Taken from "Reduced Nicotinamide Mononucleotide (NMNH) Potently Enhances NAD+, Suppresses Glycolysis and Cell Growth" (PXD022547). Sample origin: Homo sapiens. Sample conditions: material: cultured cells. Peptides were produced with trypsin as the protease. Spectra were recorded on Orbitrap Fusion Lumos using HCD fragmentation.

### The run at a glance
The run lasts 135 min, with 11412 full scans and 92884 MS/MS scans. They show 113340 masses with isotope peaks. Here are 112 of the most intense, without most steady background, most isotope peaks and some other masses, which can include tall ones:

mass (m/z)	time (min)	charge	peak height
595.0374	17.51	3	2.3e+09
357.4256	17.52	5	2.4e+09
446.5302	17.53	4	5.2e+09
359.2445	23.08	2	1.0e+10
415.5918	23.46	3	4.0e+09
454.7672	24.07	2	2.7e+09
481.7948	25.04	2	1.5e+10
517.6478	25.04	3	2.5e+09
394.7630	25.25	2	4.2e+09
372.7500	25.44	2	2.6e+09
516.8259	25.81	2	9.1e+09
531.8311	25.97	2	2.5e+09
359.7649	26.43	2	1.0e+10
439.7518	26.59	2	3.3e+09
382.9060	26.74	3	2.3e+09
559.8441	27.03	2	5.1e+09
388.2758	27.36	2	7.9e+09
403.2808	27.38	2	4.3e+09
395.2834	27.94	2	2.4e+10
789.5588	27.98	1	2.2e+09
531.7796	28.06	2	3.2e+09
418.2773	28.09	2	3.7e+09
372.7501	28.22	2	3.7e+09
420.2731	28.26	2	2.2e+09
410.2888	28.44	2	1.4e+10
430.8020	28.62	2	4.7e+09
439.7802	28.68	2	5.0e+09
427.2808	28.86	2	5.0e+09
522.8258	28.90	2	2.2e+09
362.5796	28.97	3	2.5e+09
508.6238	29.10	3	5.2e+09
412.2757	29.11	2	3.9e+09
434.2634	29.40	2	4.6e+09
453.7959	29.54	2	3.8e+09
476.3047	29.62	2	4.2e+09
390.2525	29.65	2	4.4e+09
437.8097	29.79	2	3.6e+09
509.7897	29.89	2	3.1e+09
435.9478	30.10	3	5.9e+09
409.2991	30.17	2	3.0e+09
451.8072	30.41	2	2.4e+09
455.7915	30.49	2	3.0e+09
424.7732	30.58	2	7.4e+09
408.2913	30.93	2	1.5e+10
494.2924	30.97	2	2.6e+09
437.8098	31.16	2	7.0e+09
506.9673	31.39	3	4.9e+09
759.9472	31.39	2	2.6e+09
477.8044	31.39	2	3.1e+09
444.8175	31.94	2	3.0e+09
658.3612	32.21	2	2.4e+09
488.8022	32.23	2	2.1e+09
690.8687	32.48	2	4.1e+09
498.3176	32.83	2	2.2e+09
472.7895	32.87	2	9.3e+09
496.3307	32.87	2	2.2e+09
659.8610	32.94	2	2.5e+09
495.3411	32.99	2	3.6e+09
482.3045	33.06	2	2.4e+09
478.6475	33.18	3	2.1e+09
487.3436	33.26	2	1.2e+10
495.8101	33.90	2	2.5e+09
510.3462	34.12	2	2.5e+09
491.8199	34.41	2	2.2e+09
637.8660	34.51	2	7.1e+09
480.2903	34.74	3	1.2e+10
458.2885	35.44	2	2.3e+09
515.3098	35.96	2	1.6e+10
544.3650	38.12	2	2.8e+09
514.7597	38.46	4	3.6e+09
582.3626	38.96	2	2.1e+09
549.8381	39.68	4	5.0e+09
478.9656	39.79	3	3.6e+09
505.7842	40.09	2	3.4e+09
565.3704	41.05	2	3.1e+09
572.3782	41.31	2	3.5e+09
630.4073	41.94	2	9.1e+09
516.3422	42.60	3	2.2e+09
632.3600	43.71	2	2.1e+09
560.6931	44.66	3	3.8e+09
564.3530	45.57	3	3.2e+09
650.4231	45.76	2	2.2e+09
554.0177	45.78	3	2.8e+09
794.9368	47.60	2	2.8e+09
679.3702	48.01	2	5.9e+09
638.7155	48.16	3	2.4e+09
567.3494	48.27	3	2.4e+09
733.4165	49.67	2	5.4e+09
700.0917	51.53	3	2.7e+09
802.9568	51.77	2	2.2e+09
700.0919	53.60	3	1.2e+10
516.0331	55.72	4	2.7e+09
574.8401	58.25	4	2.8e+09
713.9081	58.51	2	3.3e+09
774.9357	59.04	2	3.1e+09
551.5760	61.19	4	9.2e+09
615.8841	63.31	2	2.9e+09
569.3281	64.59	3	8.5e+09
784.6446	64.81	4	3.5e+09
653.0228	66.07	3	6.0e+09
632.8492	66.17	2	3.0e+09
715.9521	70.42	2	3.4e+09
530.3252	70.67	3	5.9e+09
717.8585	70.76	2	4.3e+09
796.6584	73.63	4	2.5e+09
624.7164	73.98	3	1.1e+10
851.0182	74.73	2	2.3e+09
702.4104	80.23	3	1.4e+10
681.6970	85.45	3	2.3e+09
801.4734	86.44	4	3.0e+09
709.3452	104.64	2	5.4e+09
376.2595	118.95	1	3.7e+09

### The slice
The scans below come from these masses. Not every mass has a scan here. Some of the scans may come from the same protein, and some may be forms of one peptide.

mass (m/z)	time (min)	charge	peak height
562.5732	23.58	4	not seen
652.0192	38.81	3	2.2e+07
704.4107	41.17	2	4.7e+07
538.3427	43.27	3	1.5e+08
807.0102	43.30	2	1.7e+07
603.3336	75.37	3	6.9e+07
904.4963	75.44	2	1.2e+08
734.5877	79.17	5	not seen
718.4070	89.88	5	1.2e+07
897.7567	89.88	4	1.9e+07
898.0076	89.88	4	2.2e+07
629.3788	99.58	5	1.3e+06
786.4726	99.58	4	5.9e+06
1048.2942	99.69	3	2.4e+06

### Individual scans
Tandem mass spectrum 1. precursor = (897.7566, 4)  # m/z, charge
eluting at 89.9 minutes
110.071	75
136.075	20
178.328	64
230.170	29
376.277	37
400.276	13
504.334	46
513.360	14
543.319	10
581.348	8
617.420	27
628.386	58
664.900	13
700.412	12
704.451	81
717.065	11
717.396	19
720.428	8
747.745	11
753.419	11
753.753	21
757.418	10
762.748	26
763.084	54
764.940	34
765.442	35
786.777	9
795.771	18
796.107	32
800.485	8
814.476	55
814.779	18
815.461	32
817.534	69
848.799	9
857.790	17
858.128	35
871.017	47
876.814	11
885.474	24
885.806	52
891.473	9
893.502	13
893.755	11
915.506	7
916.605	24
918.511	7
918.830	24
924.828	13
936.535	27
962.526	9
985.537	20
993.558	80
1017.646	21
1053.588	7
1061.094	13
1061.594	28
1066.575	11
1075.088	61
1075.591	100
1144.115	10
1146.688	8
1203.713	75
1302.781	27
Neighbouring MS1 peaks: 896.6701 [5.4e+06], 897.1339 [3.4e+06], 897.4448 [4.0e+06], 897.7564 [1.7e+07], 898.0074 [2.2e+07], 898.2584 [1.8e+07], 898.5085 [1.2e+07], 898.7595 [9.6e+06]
Sequence: (+229.16)-GLLN(+0.98)GASQK(+229.16)AEVIMNYHVGETVLSLQK(+229.16) - firm, 99%
Protein: Splicing factor 3B subunit 3 (SF3B3, Q15393)
What each peak is: 1075.591: b16 2+ iso1; 704.451: y4; 993.558: b15 2+; 1203.713: y9; 110.071: Imm-H; 817.534: y5; 1075.088: b16 2+; 628.386: b4; 814.476: b12 2+; 763.084: b17 3+ iso1; 871.017: b13 2+; 504.334: y2; 376.277: y1; 765.442: b11 2+ iso1; 858.128: b20 3+ iso1; 764.940: b11 2+; 796.107: b18 3+ iso1; 230.170: whole tag; 617.420: y3; 1302.781: y10; 936.535: b14 2+; 762.748: b17 3+; 916.605: y6; 1017.646: y7; 136.075: Imm-Y; 795.771: b18 3+; 814.779: b19 3+; 857.790: b20 3+; 513.360: b3; 893.502: prec-NH3 4+; 400.276: b2; 664.900: b9 2+; 893.755: prec-NH3 4+ iso1; 1066.575: b16-NH3 2+; 891.473: b21 3+; 1146.688: y8; 720.428: y11 2+

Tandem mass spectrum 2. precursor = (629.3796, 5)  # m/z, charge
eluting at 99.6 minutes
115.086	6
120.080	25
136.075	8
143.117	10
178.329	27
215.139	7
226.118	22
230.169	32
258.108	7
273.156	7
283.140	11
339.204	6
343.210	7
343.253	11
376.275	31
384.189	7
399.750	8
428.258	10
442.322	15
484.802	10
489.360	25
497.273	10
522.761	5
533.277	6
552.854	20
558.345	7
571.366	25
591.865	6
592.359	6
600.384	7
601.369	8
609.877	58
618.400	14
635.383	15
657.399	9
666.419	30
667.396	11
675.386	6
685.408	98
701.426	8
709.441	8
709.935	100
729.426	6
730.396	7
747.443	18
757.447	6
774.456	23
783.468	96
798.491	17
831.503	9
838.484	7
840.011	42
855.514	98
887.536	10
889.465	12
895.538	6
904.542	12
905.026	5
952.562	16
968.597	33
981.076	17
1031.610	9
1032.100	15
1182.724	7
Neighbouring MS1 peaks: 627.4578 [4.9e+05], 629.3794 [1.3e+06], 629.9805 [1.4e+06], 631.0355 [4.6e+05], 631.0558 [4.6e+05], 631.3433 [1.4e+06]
Sequence: (+229.16)-IVENLGILTGPQLFSLNK(+229.16)EELK(+229.16) - firm, 99%
Protein: Epidermal growth factor receptor kinase substrate 8-like protein 2 (EPS8L2, Q9H6S3)
What each peak is: 709.935: y8 2+; 855.514: b6; 685.408: b4; 783.468: y9 2+; 609.877: y6 2+; 840.011: y10 2+; 968.597: b7; 230.169: whole tag; 376.275: y1; 666.419: y7 2+; 489.360: y2; 571.366: b3; 120.080: Imm-F; 774.456: y9-H2O 2+; 226.118: int(PQ); 552.854: y5 2+; 747.443: y4; 798.491: b5; 981.076: y13 2+; 952.562: y12 2+; 442.322: b2; 635.383: y12 3+; 618.400: y3; 283.140: int(GPQ); 667.396: b4-H2O; 343.253: b1; 1031.610: y14 2+; 831.503: y10-NH3 2+; 601.369: y3-NH3; 701.426: y8-NH3 2+; 384.189: int(TGPQ); 1182.724: b9; 838.484: b6-NH3; 730.396: int(NK(+229.16)EE); 215.139: int(LT); 339.204: int(PQL)

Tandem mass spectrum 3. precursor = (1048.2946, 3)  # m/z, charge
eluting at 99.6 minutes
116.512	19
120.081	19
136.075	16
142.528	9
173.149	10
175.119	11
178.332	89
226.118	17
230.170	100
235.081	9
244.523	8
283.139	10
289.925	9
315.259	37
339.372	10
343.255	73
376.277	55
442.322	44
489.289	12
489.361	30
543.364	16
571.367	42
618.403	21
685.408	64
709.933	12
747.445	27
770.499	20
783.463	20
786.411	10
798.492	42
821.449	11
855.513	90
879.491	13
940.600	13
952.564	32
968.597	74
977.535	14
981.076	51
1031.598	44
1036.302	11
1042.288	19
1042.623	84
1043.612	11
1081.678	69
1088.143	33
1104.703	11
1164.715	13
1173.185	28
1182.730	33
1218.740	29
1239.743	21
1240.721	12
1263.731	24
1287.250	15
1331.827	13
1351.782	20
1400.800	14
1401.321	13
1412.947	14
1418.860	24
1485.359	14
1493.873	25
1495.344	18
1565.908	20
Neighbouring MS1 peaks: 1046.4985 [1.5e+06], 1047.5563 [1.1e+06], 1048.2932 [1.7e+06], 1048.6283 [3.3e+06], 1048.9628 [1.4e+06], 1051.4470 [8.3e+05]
The same neutral mass as scan 2, in a different charge state and at about the same time. The peaks in common include that scan's y2, y3, y4, y8 2+, y9 2+, y12 2+, y13 2+ and y14 2+.
Sequence: (+229.16)-IVENLGILTGPQLFSLNK(+229.16)EELK(+229.16) - firm, 99%
Protein: Epidermal growth factor receptor kinase substrate 8-like protein 2 (EPS8L2, Q9H6S3)
What each peak is: 230.170: whole tag; 855.513: b6; 1042.623: prec-NH3 3+; 968.597: b7; 343.255: b1; 1081.678: b8; 685.408: b4; 376.277: y1; 981.076: y13 2+; 1031.598: y14 2+; 442.322: b2; 571.367: b3; 798.492: b5; 315.259: a1; 1088.143: y15 2+; 1182.730: b9; 952.564: y12 2+; 489.361: y2; 1218.740: y6; 1173.185: y17 2+; 747.445: y4; 1418.860: y8; 618.403: y3; 1239.743: b10; 770.499: a5; 783.463: y9 2+; 120.081: Imm-F; 1042.288: prec-H2O 3+; 226.118: int(PQ); 543.364: a3; 1400.800: y21 2+; 1331.827: y7; 1164.715: b9-H2O; 940.600: a7; 709.933: y8 2+; 1104.703: y5; 283.139: int(GPQ)

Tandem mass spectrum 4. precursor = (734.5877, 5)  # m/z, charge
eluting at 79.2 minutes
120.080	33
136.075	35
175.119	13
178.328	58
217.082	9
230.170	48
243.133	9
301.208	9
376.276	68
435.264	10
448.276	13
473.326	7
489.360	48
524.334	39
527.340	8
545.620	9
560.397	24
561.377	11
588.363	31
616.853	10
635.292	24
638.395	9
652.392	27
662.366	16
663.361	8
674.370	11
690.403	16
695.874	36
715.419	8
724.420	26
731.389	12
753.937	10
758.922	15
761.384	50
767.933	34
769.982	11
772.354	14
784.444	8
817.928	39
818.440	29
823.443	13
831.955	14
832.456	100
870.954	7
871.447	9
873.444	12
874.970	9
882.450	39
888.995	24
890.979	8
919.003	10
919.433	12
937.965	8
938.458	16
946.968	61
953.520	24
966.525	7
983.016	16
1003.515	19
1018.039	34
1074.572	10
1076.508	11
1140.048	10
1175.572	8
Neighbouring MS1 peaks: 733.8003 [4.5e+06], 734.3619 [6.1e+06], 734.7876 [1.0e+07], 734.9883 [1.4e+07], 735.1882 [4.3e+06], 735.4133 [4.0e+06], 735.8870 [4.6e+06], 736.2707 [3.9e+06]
Sequence: (+229.16)-AFLEK(+229.16)QQSGSELEELMNK(+229.16)FHSMNQR - firm, 99%
Protein: Epidermal growth factor receptor kinase substrate 8-like protein 2 (EPS8L2, Q9H6S3)
What each peak is: 832.456: b11 2+; 946.968: y13 2+; 761.384: y10 2+; 230.170: whole tag; 524.334: b5 2+; 882.450: y12 2+; 817.928: y11 2+; 1018.039: b14 2+; 767.933: b10 2+; 120.080: Imm-F; 588.363: b6 2+; 652.392: b7 2+; 724.420: b9 2+; 953.520: b13 2+; 888.995: b12 2+; 635.292: y5; 1003.515: y14 2+; 938.458: y13-NH3 2+; 690.403: b4; 758.922: b10-H2O 2+; 772.354: y6; 448.276: b2; 823.443: b11-H2O 2+; 175.119: y1; 873.444: y12-H2O 2+; 1140.048: y17 2+; 1074.572: b15 2+; 545.620: y11 3+; 217.082: int(SE); 301.208: b1; 243.133: int(LE); 937.965: y13-H2O 2+; 715.419: b9-H2O 2+; 966.525: b19 3+

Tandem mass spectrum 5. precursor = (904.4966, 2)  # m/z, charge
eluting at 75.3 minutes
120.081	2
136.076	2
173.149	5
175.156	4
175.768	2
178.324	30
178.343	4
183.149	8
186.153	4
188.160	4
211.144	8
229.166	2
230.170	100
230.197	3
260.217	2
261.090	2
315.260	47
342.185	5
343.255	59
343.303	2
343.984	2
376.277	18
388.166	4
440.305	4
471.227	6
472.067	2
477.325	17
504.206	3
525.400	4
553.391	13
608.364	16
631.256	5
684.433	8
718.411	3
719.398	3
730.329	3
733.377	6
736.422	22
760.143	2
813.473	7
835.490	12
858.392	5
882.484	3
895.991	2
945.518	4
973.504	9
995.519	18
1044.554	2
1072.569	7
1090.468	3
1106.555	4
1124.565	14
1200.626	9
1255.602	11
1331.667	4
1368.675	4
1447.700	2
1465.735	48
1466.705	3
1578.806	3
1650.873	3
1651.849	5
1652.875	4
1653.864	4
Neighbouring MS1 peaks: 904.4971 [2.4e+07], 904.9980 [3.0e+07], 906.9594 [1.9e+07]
Sequence: (+229.16)-LPLMEC(+57.02)VQMTK(+229.16) - firm, 99%
Protein: ATP-dependent 6-phosphofructokinase, liver type (PFKL, P17858)
What each peak is: 230.170: whole tag; 343.255: b1; 1465.735: y10; 315.260: a1; 736.422: y4; 995.519: y6; 376.277: y1; 477.325: y2; 608.364: y3; 1124.565: y7; 553.391: b3; 835.490: y5; 1255.602: y8; 973.504: b6; 1200.626: b8; 183.149: int(PL-CO); 211.144: int(PL); 684.433: b4; 813.473: b5; 1072.569: b7; 733.377: y10 2+; 471.227: int(PLME); 342.185: int(PLM); 631.256: int(PLMEC(+57.02)); 1106.555: y7-H2O; 440.305: b2; 525.400: a3; 1368.675: y9; 388.166: int(C(+57.02)VQ); 1331.667: b9; 719.398: y4-NH3; 718.411: y4-H2O; 730.329: int(PLMEC(+57.02)V); 261.090: int(ME); 895.991: prec-NH3 2+

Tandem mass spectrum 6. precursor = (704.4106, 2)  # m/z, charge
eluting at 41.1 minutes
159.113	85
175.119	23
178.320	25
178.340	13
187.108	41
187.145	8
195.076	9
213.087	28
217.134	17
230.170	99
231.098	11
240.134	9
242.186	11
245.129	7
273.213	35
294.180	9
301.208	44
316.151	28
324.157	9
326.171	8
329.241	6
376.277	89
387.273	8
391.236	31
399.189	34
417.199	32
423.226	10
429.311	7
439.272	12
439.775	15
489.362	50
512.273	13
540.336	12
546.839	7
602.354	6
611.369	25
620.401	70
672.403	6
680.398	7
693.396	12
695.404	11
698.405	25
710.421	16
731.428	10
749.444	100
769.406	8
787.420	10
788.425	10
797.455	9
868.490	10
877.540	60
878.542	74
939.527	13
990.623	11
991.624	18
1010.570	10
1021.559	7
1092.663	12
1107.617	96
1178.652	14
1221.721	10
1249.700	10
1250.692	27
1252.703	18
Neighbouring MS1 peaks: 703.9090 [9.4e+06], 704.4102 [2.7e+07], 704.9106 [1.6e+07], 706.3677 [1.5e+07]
Sequence: (+229.16)-APAAASPPEVIR - firm, 99%
Protein: Peroxisome biogenesis factor 10 (PEX10, O60683)
What each peak is: 230.170: whole tag; 1107.617: y11; 301.208: b1; 273.213: a1; 611.369: b5; 698.405: b6; 175.119: y1; 710.421: y6; 939.527: y9; 693.396: y6-NH3; 540.336: b4; 695.404: prec-H2O 2+; 423.226: int(PPEV); 1010.570: y10; 868.490: y8; 797.455: y7; 240.134: int(PAA); 324.157: int(PPE); 387.273: y3; 326.171: int(PEV); 1021.559: b9; 680.398: b6-H2O

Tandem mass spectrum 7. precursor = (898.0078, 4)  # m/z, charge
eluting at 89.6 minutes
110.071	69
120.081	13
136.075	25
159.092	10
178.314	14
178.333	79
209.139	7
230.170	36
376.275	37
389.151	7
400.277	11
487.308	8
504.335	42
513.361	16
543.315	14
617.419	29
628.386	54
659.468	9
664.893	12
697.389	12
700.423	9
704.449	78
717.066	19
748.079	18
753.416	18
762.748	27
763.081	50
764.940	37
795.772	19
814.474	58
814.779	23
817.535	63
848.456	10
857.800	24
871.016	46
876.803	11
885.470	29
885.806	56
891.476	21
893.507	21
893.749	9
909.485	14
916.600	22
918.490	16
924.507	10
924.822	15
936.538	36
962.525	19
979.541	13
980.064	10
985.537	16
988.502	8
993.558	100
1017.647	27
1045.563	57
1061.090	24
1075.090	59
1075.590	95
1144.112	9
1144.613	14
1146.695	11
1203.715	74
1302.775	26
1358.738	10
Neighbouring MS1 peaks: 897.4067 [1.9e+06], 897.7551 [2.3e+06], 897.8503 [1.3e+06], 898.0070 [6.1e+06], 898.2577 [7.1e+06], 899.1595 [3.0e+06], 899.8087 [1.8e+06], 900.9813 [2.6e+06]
Sequence: (+229.16)-GLLN(+0.98)GASQK(+229.16)AEVIMNYHVGETVLSLQK(+229.16) selected as M+1 - good, 90%
Protein: Splicing factor 3B subunit 3 (SF3B3, Q15393)
What each peak is: 993.558: b15 2+; 1075.590: b16 2+ iso1; 704.449: y4; 1203.715: y9; 110.071: Imm-H; 817.535: y5; 1075.090: b16 2+; 814.474: b12 2+; 628.386: b4; 763.081: b17 3+ iso1; 871.016: b13 2+; 504.335: y2; 376.275: y1; 764.940: b11 2+; 230.170: whole tag; 936.538: b14 2+; 617.419: y3; 762.748: b17 3+; 1017.647: y7; 1302.775: y10; 136.075: Imm-Y; 857.800: b20 3+; 814.779: b19 3+; 916.600: y6; 893.507: prec-NH3 4+; 891.476: b21 3+; 795.772: b18 3+; 513.361: b3; 400.277: b2; 1146.695: y8; 924.507: y14 2+; 700.423: b10 2+; 487.308: y2-NH3

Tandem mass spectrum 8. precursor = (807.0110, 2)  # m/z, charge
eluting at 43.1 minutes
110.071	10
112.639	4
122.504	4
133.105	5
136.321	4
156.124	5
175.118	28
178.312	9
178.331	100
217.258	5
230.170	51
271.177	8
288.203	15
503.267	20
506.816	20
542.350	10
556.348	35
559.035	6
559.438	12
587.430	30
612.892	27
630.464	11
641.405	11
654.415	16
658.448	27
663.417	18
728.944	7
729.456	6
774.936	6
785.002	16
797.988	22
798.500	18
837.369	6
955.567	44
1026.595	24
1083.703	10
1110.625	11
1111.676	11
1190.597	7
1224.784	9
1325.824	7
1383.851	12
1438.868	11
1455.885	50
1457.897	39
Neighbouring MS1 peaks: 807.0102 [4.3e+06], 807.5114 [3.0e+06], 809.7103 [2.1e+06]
Sequence: (+229.16)-K(+229.16)APAEGVLTLR - firm, 99%
Protein: Epidermal growth factor receptor kinase substrate 8-like protein 2 (EPS8L2, Q9H6S3)
What each peak is: 230.170: whole tag; 955.567: y9; 556.348: b7 2+; 587.430: b1; 175.118: y1; 612.892: b8 2+; 1026.595: y10; 506.816: b6 2+; 798.500: prec-NH3 2+; 663.417: b9 2+; 654.415: b9-H2O 2+; 288.203: y2; 559.438: a1; 1111.676: b7; 641.405: y6-NH3; 630.464: a2; 1083.703: a7; 1224.784: b8; 271.177: y2-NH3; 1325.824: b9

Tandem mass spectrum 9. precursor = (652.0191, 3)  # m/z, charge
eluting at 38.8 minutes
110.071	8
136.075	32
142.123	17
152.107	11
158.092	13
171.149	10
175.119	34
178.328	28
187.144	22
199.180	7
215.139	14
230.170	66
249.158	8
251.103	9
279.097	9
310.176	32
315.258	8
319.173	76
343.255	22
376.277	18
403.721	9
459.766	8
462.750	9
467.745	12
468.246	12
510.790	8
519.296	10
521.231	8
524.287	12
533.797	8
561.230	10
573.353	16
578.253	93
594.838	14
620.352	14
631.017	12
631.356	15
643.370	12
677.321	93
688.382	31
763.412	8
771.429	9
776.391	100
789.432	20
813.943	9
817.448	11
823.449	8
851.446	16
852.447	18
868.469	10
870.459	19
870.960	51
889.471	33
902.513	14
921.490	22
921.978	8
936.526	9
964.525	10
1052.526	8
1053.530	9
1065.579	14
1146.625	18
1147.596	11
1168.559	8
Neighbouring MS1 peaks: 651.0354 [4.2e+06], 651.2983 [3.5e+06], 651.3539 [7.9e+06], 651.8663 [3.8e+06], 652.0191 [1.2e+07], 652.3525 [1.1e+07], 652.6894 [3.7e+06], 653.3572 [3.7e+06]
Sequence: LTGGTK(+229.16)DYIVVGSDSGR - firm, 99%
Protein: Splicing factor 3B subunit 3 (SF3B3, Q15393)
What each peak is: 776.391: y8; 578.253: y6; 677.321: y7; 319.173: y3; 230.170: whole tag; 175.119: y1; 889.471: y9; 136.075: Imm-Y; 187.144: a2; 870.459: y15 2+; 573.353: int(GGTK(+229.16)); 1065.579: b8; 902.513: b7; 215.139: b2; 158.092: y1-NH3; 524.287: b8-H2O 2+; 561.230: y6-NH3; 279.097: int(DY); 251.103: int(DY-CO); 521.231: y5

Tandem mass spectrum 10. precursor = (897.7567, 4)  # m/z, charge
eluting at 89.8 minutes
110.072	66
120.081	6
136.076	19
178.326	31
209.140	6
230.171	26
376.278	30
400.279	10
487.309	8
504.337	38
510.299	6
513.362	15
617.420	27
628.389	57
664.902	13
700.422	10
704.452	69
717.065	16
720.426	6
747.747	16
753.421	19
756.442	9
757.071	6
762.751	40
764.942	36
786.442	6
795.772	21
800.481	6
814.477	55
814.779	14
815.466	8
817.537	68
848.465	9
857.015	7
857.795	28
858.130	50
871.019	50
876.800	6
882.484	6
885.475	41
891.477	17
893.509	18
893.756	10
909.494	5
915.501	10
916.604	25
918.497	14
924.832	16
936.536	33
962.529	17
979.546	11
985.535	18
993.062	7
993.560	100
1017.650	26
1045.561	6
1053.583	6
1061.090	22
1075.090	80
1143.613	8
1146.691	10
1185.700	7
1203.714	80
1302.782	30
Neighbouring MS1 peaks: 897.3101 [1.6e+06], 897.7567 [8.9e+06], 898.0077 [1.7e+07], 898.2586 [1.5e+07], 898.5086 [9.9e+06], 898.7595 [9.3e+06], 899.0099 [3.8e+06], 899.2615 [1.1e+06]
Same precursor as scan 1 and at about the same time. Recurring here: that scan's y4, y5, y6, y7, y8, y9, y10 and y11 2+.
Sequence: (+229.16)-GLLN(+0.98)GASQK(+229.16)AEVIMNYHVGETVLSLQK(+229.16) - firm, 99%
Protein: Splicing factor 3B subunit 3 (SF3B3, Q15393)
What each peak is: 993.560: b15 2+; 1203.714: y9; 1075.090: b16 2+; 704.452: y4; 817.537: y5; 110.072: Imm-H; 628.389: b4; 814.477: b12 2+; 871.019: b13 2+; 858.130: b20 3+ iso1; 762.751: b17 3+; 504.337: y2; 764.942: b11 2+; 936.536: b14 2+; 1302.782: y10; 376.278: y1; 857.795: b20 3+; 617.420: y3; 230.171: whole tag; 1017.650: y7; 916.604: y6; 795.772: b18 3+; 136.076: Imm-Y; 893.509: prec-NH3 4+; 891.477: b21 3+; 513.362: b3; 814.779: b19 3+; 664.902: b9 2+; 1146.691: y8; 915.501: y14-H2O 2+; 700.422: b10 2+; 400.279: b2; 893.756: prec-NH3 4+ iso1; 756.442: b6; 1143.613: b17 2+; 487.309: y2-NH3; 1185.700: y9-H2O; 720.426: y11 2+

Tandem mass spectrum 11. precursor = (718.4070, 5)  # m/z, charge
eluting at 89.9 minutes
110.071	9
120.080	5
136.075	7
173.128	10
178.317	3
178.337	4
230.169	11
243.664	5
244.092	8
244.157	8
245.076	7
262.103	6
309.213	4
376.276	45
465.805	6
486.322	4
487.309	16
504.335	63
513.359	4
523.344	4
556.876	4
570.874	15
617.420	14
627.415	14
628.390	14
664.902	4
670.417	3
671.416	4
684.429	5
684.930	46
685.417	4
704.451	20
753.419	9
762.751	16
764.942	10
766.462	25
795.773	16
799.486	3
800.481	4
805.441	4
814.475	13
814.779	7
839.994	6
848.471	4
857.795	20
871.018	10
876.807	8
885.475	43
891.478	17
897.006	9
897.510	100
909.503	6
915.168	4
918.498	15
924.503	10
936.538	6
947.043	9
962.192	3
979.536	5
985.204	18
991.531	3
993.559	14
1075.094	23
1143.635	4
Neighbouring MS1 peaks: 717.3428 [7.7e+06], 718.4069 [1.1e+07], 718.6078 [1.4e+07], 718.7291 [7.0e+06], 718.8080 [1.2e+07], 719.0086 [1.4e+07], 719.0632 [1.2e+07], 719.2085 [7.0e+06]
Same neutral mass as scan 10, at another charge and at about the same time. Recurring here: scan 10's b18 3+, b19 3+, b20 3+, b21 3+, y1, y2, y3 and y4.
Sequence: (+229.16)-GLLN(+0.98)GASQK(+229.16)AEVIMNYHVGETVLSLQK(+229.16) - good, 95%
Protein: Splicing factor 3B subunit 3 (SF3B3, Q15393)
What each peak is: 504.335: y2; 376.276: y1; 1075.094: b16 2+; 857.795: b20 3+; 704.451: y4; 891.478: b21 3+; 762.751: b17 3+; 795.773: b18 3+; 487.309: y2-NH3; 617.420: y3; 993.559: b15 2+; 628.390: b4; 814.475: b12 2+; 230.169: whole tag; 764.942: b11 2+; 871.018: b13 2+; 924.503: y14 2+; 110.071: Imm-H; 244.092: int(N(+0.98)GA); 244.157: y2-NH3 2+; 814.779: b19 3+; 136.075: Imm-Y; 936.538: b14 2+; 664.902: b9 2+; 309.213: y3 2+; 513.359: b3; 486.322: y2-H2O; 962.192: b23 3+

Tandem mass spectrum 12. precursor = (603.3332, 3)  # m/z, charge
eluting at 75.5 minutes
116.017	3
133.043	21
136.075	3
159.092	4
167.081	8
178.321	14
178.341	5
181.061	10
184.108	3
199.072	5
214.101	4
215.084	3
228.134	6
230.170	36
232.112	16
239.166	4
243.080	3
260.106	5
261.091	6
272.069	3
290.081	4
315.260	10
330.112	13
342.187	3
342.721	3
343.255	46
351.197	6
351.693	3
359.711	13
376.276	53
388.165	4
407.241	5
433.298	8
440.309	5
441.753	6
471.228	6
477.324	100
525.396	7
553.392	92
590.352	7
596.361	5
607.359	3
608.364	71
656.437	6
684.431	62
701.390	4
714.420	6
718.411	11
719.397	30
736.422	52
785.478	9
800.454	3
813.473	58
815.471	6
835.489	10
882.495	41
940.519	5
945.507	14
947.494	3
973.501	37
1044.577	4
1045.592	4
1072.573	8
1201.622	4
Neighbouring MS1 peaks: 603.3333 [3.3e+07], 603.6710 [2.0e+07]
Same neutral mass as scan 5, at another charge and at about the same time. Shared peaks include that scan's b5, b6, b7, y1, y2, y3, y4 and y5.
Sequence: (+229.16)-LPLMEC(+57.02)VQMTK(+229.16) - firm, 99%
Protein: ATP-dependent 6-phosphofructokinase, liver type (PFKL, P17858)
What each peak is: 477.324: y2; 553.392: b3; 608.364: y3; 684.431: b4; 813.473: b5; 376.276: y1; 736.422: y4; 343.255: b1; 973.501: b6; 230.170: whole tag; 719.397: y4-NH3; 133.043: Imm-C(cam); 232.112: int(C(+57.02)V-CO); 945.507: a6; 359.711: y4-H2O 2+; 718.411: y4-H2O; 835.489: y5; 315.260: a1; 785.478: a5; 1072.573: b7; 525.396: a3; 590.352: y3-H2O; 228.134: int(VQ); 261.091: int(ME); 656.437: a4; 471.228: int(PLME); 260.106: int(C(+57.02)V); 440.309: b2; 239.166: y2 2+; 388.165: int(C(+57.02)VQ); 1044.577: a7; 290.081: int(EC(+57.02)); 342.187: int(PLM); 243.080: int(ME-H2O); 272.069: int(EC(+57.02)-H2O)

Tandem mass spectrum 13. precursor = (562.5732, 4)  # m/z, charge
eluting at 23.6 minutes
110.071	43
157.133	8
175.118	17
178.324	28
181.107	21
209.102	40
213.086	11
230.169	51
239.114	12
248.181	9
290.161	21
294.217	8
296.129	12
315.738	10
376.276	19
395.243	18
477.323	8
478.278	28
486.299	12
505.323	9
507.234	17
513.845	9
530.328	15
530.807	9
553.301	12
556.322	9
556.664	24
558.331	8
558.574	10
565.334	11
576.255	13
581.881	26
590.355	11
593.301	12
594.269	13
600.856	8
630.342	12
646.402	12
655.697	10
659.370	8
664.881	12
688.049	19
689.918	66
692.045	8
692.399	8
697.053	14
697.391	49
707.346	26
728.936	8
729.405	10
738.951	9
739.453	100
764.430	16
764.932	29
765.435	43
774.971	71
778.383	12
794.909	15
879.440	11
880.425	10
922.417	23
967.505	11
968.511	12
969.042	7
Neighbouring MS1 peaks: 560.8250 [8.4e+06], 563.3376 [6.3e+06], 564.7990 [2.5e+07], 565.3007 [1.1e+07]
Sequence: (+229.16)-K(+229.16)APSEASAQEQREK(+229.16) selected as M+1 - good, 90%
Protein: rRNA methyltransferase 3, mitochondrial (MRM3, Q9HC36)
What each peak is: 230.169: whole tag; 376.276: y1; 395.243: y4 2+; 794.909: y12 2+; 486.299: b5 2+; 664.881: b9 2+; 565.334: b7 2+; 729.405: b10 2+; 505.323: y2; 556.322: b7-H2O 2+; 600.856: b8 2+; 294.217: b1 2+

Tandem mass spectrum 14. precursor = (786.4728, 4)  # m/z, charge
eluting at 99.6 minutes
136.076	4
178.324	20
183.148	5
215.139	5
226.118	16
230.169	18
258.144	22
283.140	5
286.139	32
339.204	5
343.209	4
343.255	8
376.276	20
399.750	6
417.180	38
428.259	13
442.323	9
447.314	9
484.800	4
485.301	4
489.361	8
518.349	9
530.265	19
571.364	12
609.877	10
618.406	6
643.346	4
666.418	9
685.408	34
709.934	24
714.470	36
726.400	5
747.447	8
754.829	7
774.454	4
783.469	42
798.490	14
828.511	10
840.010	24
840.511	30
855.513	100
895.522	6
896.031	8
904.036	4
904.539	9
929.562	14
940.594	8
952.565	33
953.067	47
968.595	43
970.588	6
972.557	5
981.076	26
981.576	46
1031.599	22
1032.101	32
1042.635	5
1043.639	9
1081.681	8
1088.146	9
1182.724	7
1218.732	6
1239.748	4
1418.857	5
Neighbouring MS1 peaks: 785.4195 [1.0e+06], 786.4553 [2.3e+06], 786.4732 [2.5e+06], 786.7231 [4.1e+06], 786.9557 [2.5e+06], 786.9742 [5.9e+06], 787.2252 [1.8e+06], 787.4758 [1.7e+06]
The same neutral mass as scan 3, at another charge and at about the same time. The peaks in common include scan 3's y4, y8, y8 2+, y9 2+, y12 2+, y13 2+, y14 2+ and y15 2+.
Sequence: (+229.16)-IVENLGILTGPQLFSLNK(+229.16)EELK(+229.16) - firm, 99%
Protein: Epidermal growth factor receptor kinase substrate 8-like protein 2 (EPS8L2, Q9H6S3)
What each peak is: 855.513: b6; 953.067: y12 2+ iso1; 981.576: y13 2+ iso1; 968.595: b7; 783.469: y9 2+; 685.408: b4; 952.565: y12 2+; 1032.101: y14 2+ iso1; 840.511: y10 2+ iso1; 981.076: y13 2+; 709.934: y8 2+; 840.010: y10 2+; 1031.599: y14 2+; 376.276: y1; 230.169: whole tag; 226.118: int(PQ); 798.490: b5; 571.364: b3; 609.877: y6 2+; 1088.146: y15 2+; 666.418: y7 2+; 442.323: b2; 904.539: y11 2+ iso1; 343.255: b1; 1081.681: b8; 896.031: y11-NH3 2+ iso1; 489.361: y2; 747.447: y4; 1182.724: b9; 618.406: y3; 895.522: y11-NH3 2+; 283.140: int(GPQ); 215.139: int(LT); 1418.857: y8; 339.204: int(PQL); 972.557: y13-NH3 2+; 904.036: y11 2+; 1239.748: b10

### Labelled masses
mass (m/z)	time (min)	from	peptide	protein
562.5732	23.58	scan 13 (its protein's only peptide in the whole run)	(+229.16)-K(+229.16)APSEASAQEQREK(+229.16) selected as M+1	MRM3 (rests on one peptide)
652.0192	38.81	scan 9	LTGGTK(+229.16)DYIVVGSDSGR	SF3B3
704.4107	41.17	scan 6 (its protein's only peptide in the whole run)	(+229.16)-APAAASPPEVIR	PEX10 (rests on one peptide)
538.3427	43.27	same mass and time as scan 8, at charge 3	(+229.16)-K(+229.16)APAEGVLTLR	EPS8L2
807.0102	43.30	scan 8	(+229.16)-K(+229.16)APAEGVLTLR	EPS8L2
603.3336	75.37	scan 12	(+229.16)-LPLMEC(+57.02)VQMTK(+229.16)	PFKL
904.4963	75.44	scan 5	(+229.16)-LPLMEC(+57.02)VQMTK(+229.16)	PFKL
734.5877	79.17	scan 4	(+229.16)-AFLEK(+229.16)QQSGSELEELMNK(+229.16)FHSMNQR	EPS8L2
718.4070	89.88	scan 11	(+229.16)-GLLN(+0.98)GASQK(+229.16)AEVIMNYHVGETVLSLQK(+229.16)	SF3B3
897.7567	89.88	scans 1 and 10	(+229.16)-GLLN(+0.98)GASQK(+229.16)AEVIMNYHVGETVLSLQK(+229.16)	SF3B3
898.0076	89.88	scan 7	(+229.16)-GLLN(+0.98)GASQK(+229.16)AEVIMNYHVGETVLSLQK(+229.16) selected as M+1	SF3B3
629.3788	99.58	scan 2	(+229.16)-IVENLGILTGPQLFSLNK(+229.16)EELK(+229.16)	EPS8L2
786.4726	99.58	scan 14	(+229.16)-IVENLGILTGPQLFSLNK(+229.16)EELK(+229.16)	EPS8L2
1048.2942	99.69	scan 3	(+229.16)-IVENLGILTGPQLFSLNK(+229.16)EELK(+229.16)	EPS8L2

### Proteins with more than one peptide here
- Scans 1, 7, 9, 10 and 11: 2 peptides of Splicing factor 3B subunit 3 (SF3B3, Q15393). These scans cover residues 70-86 and 1080-1106 of its 1217 residues.
- Scans 2, 3, 4, 8 and 14: 3 peptides of Epidermal growth factor receptor kinase substrate 8-like protein 2 (EPS8L2, Q9H6S3). These scans cover residues 295-305, 646-667 and 686-710 of its 715 residues.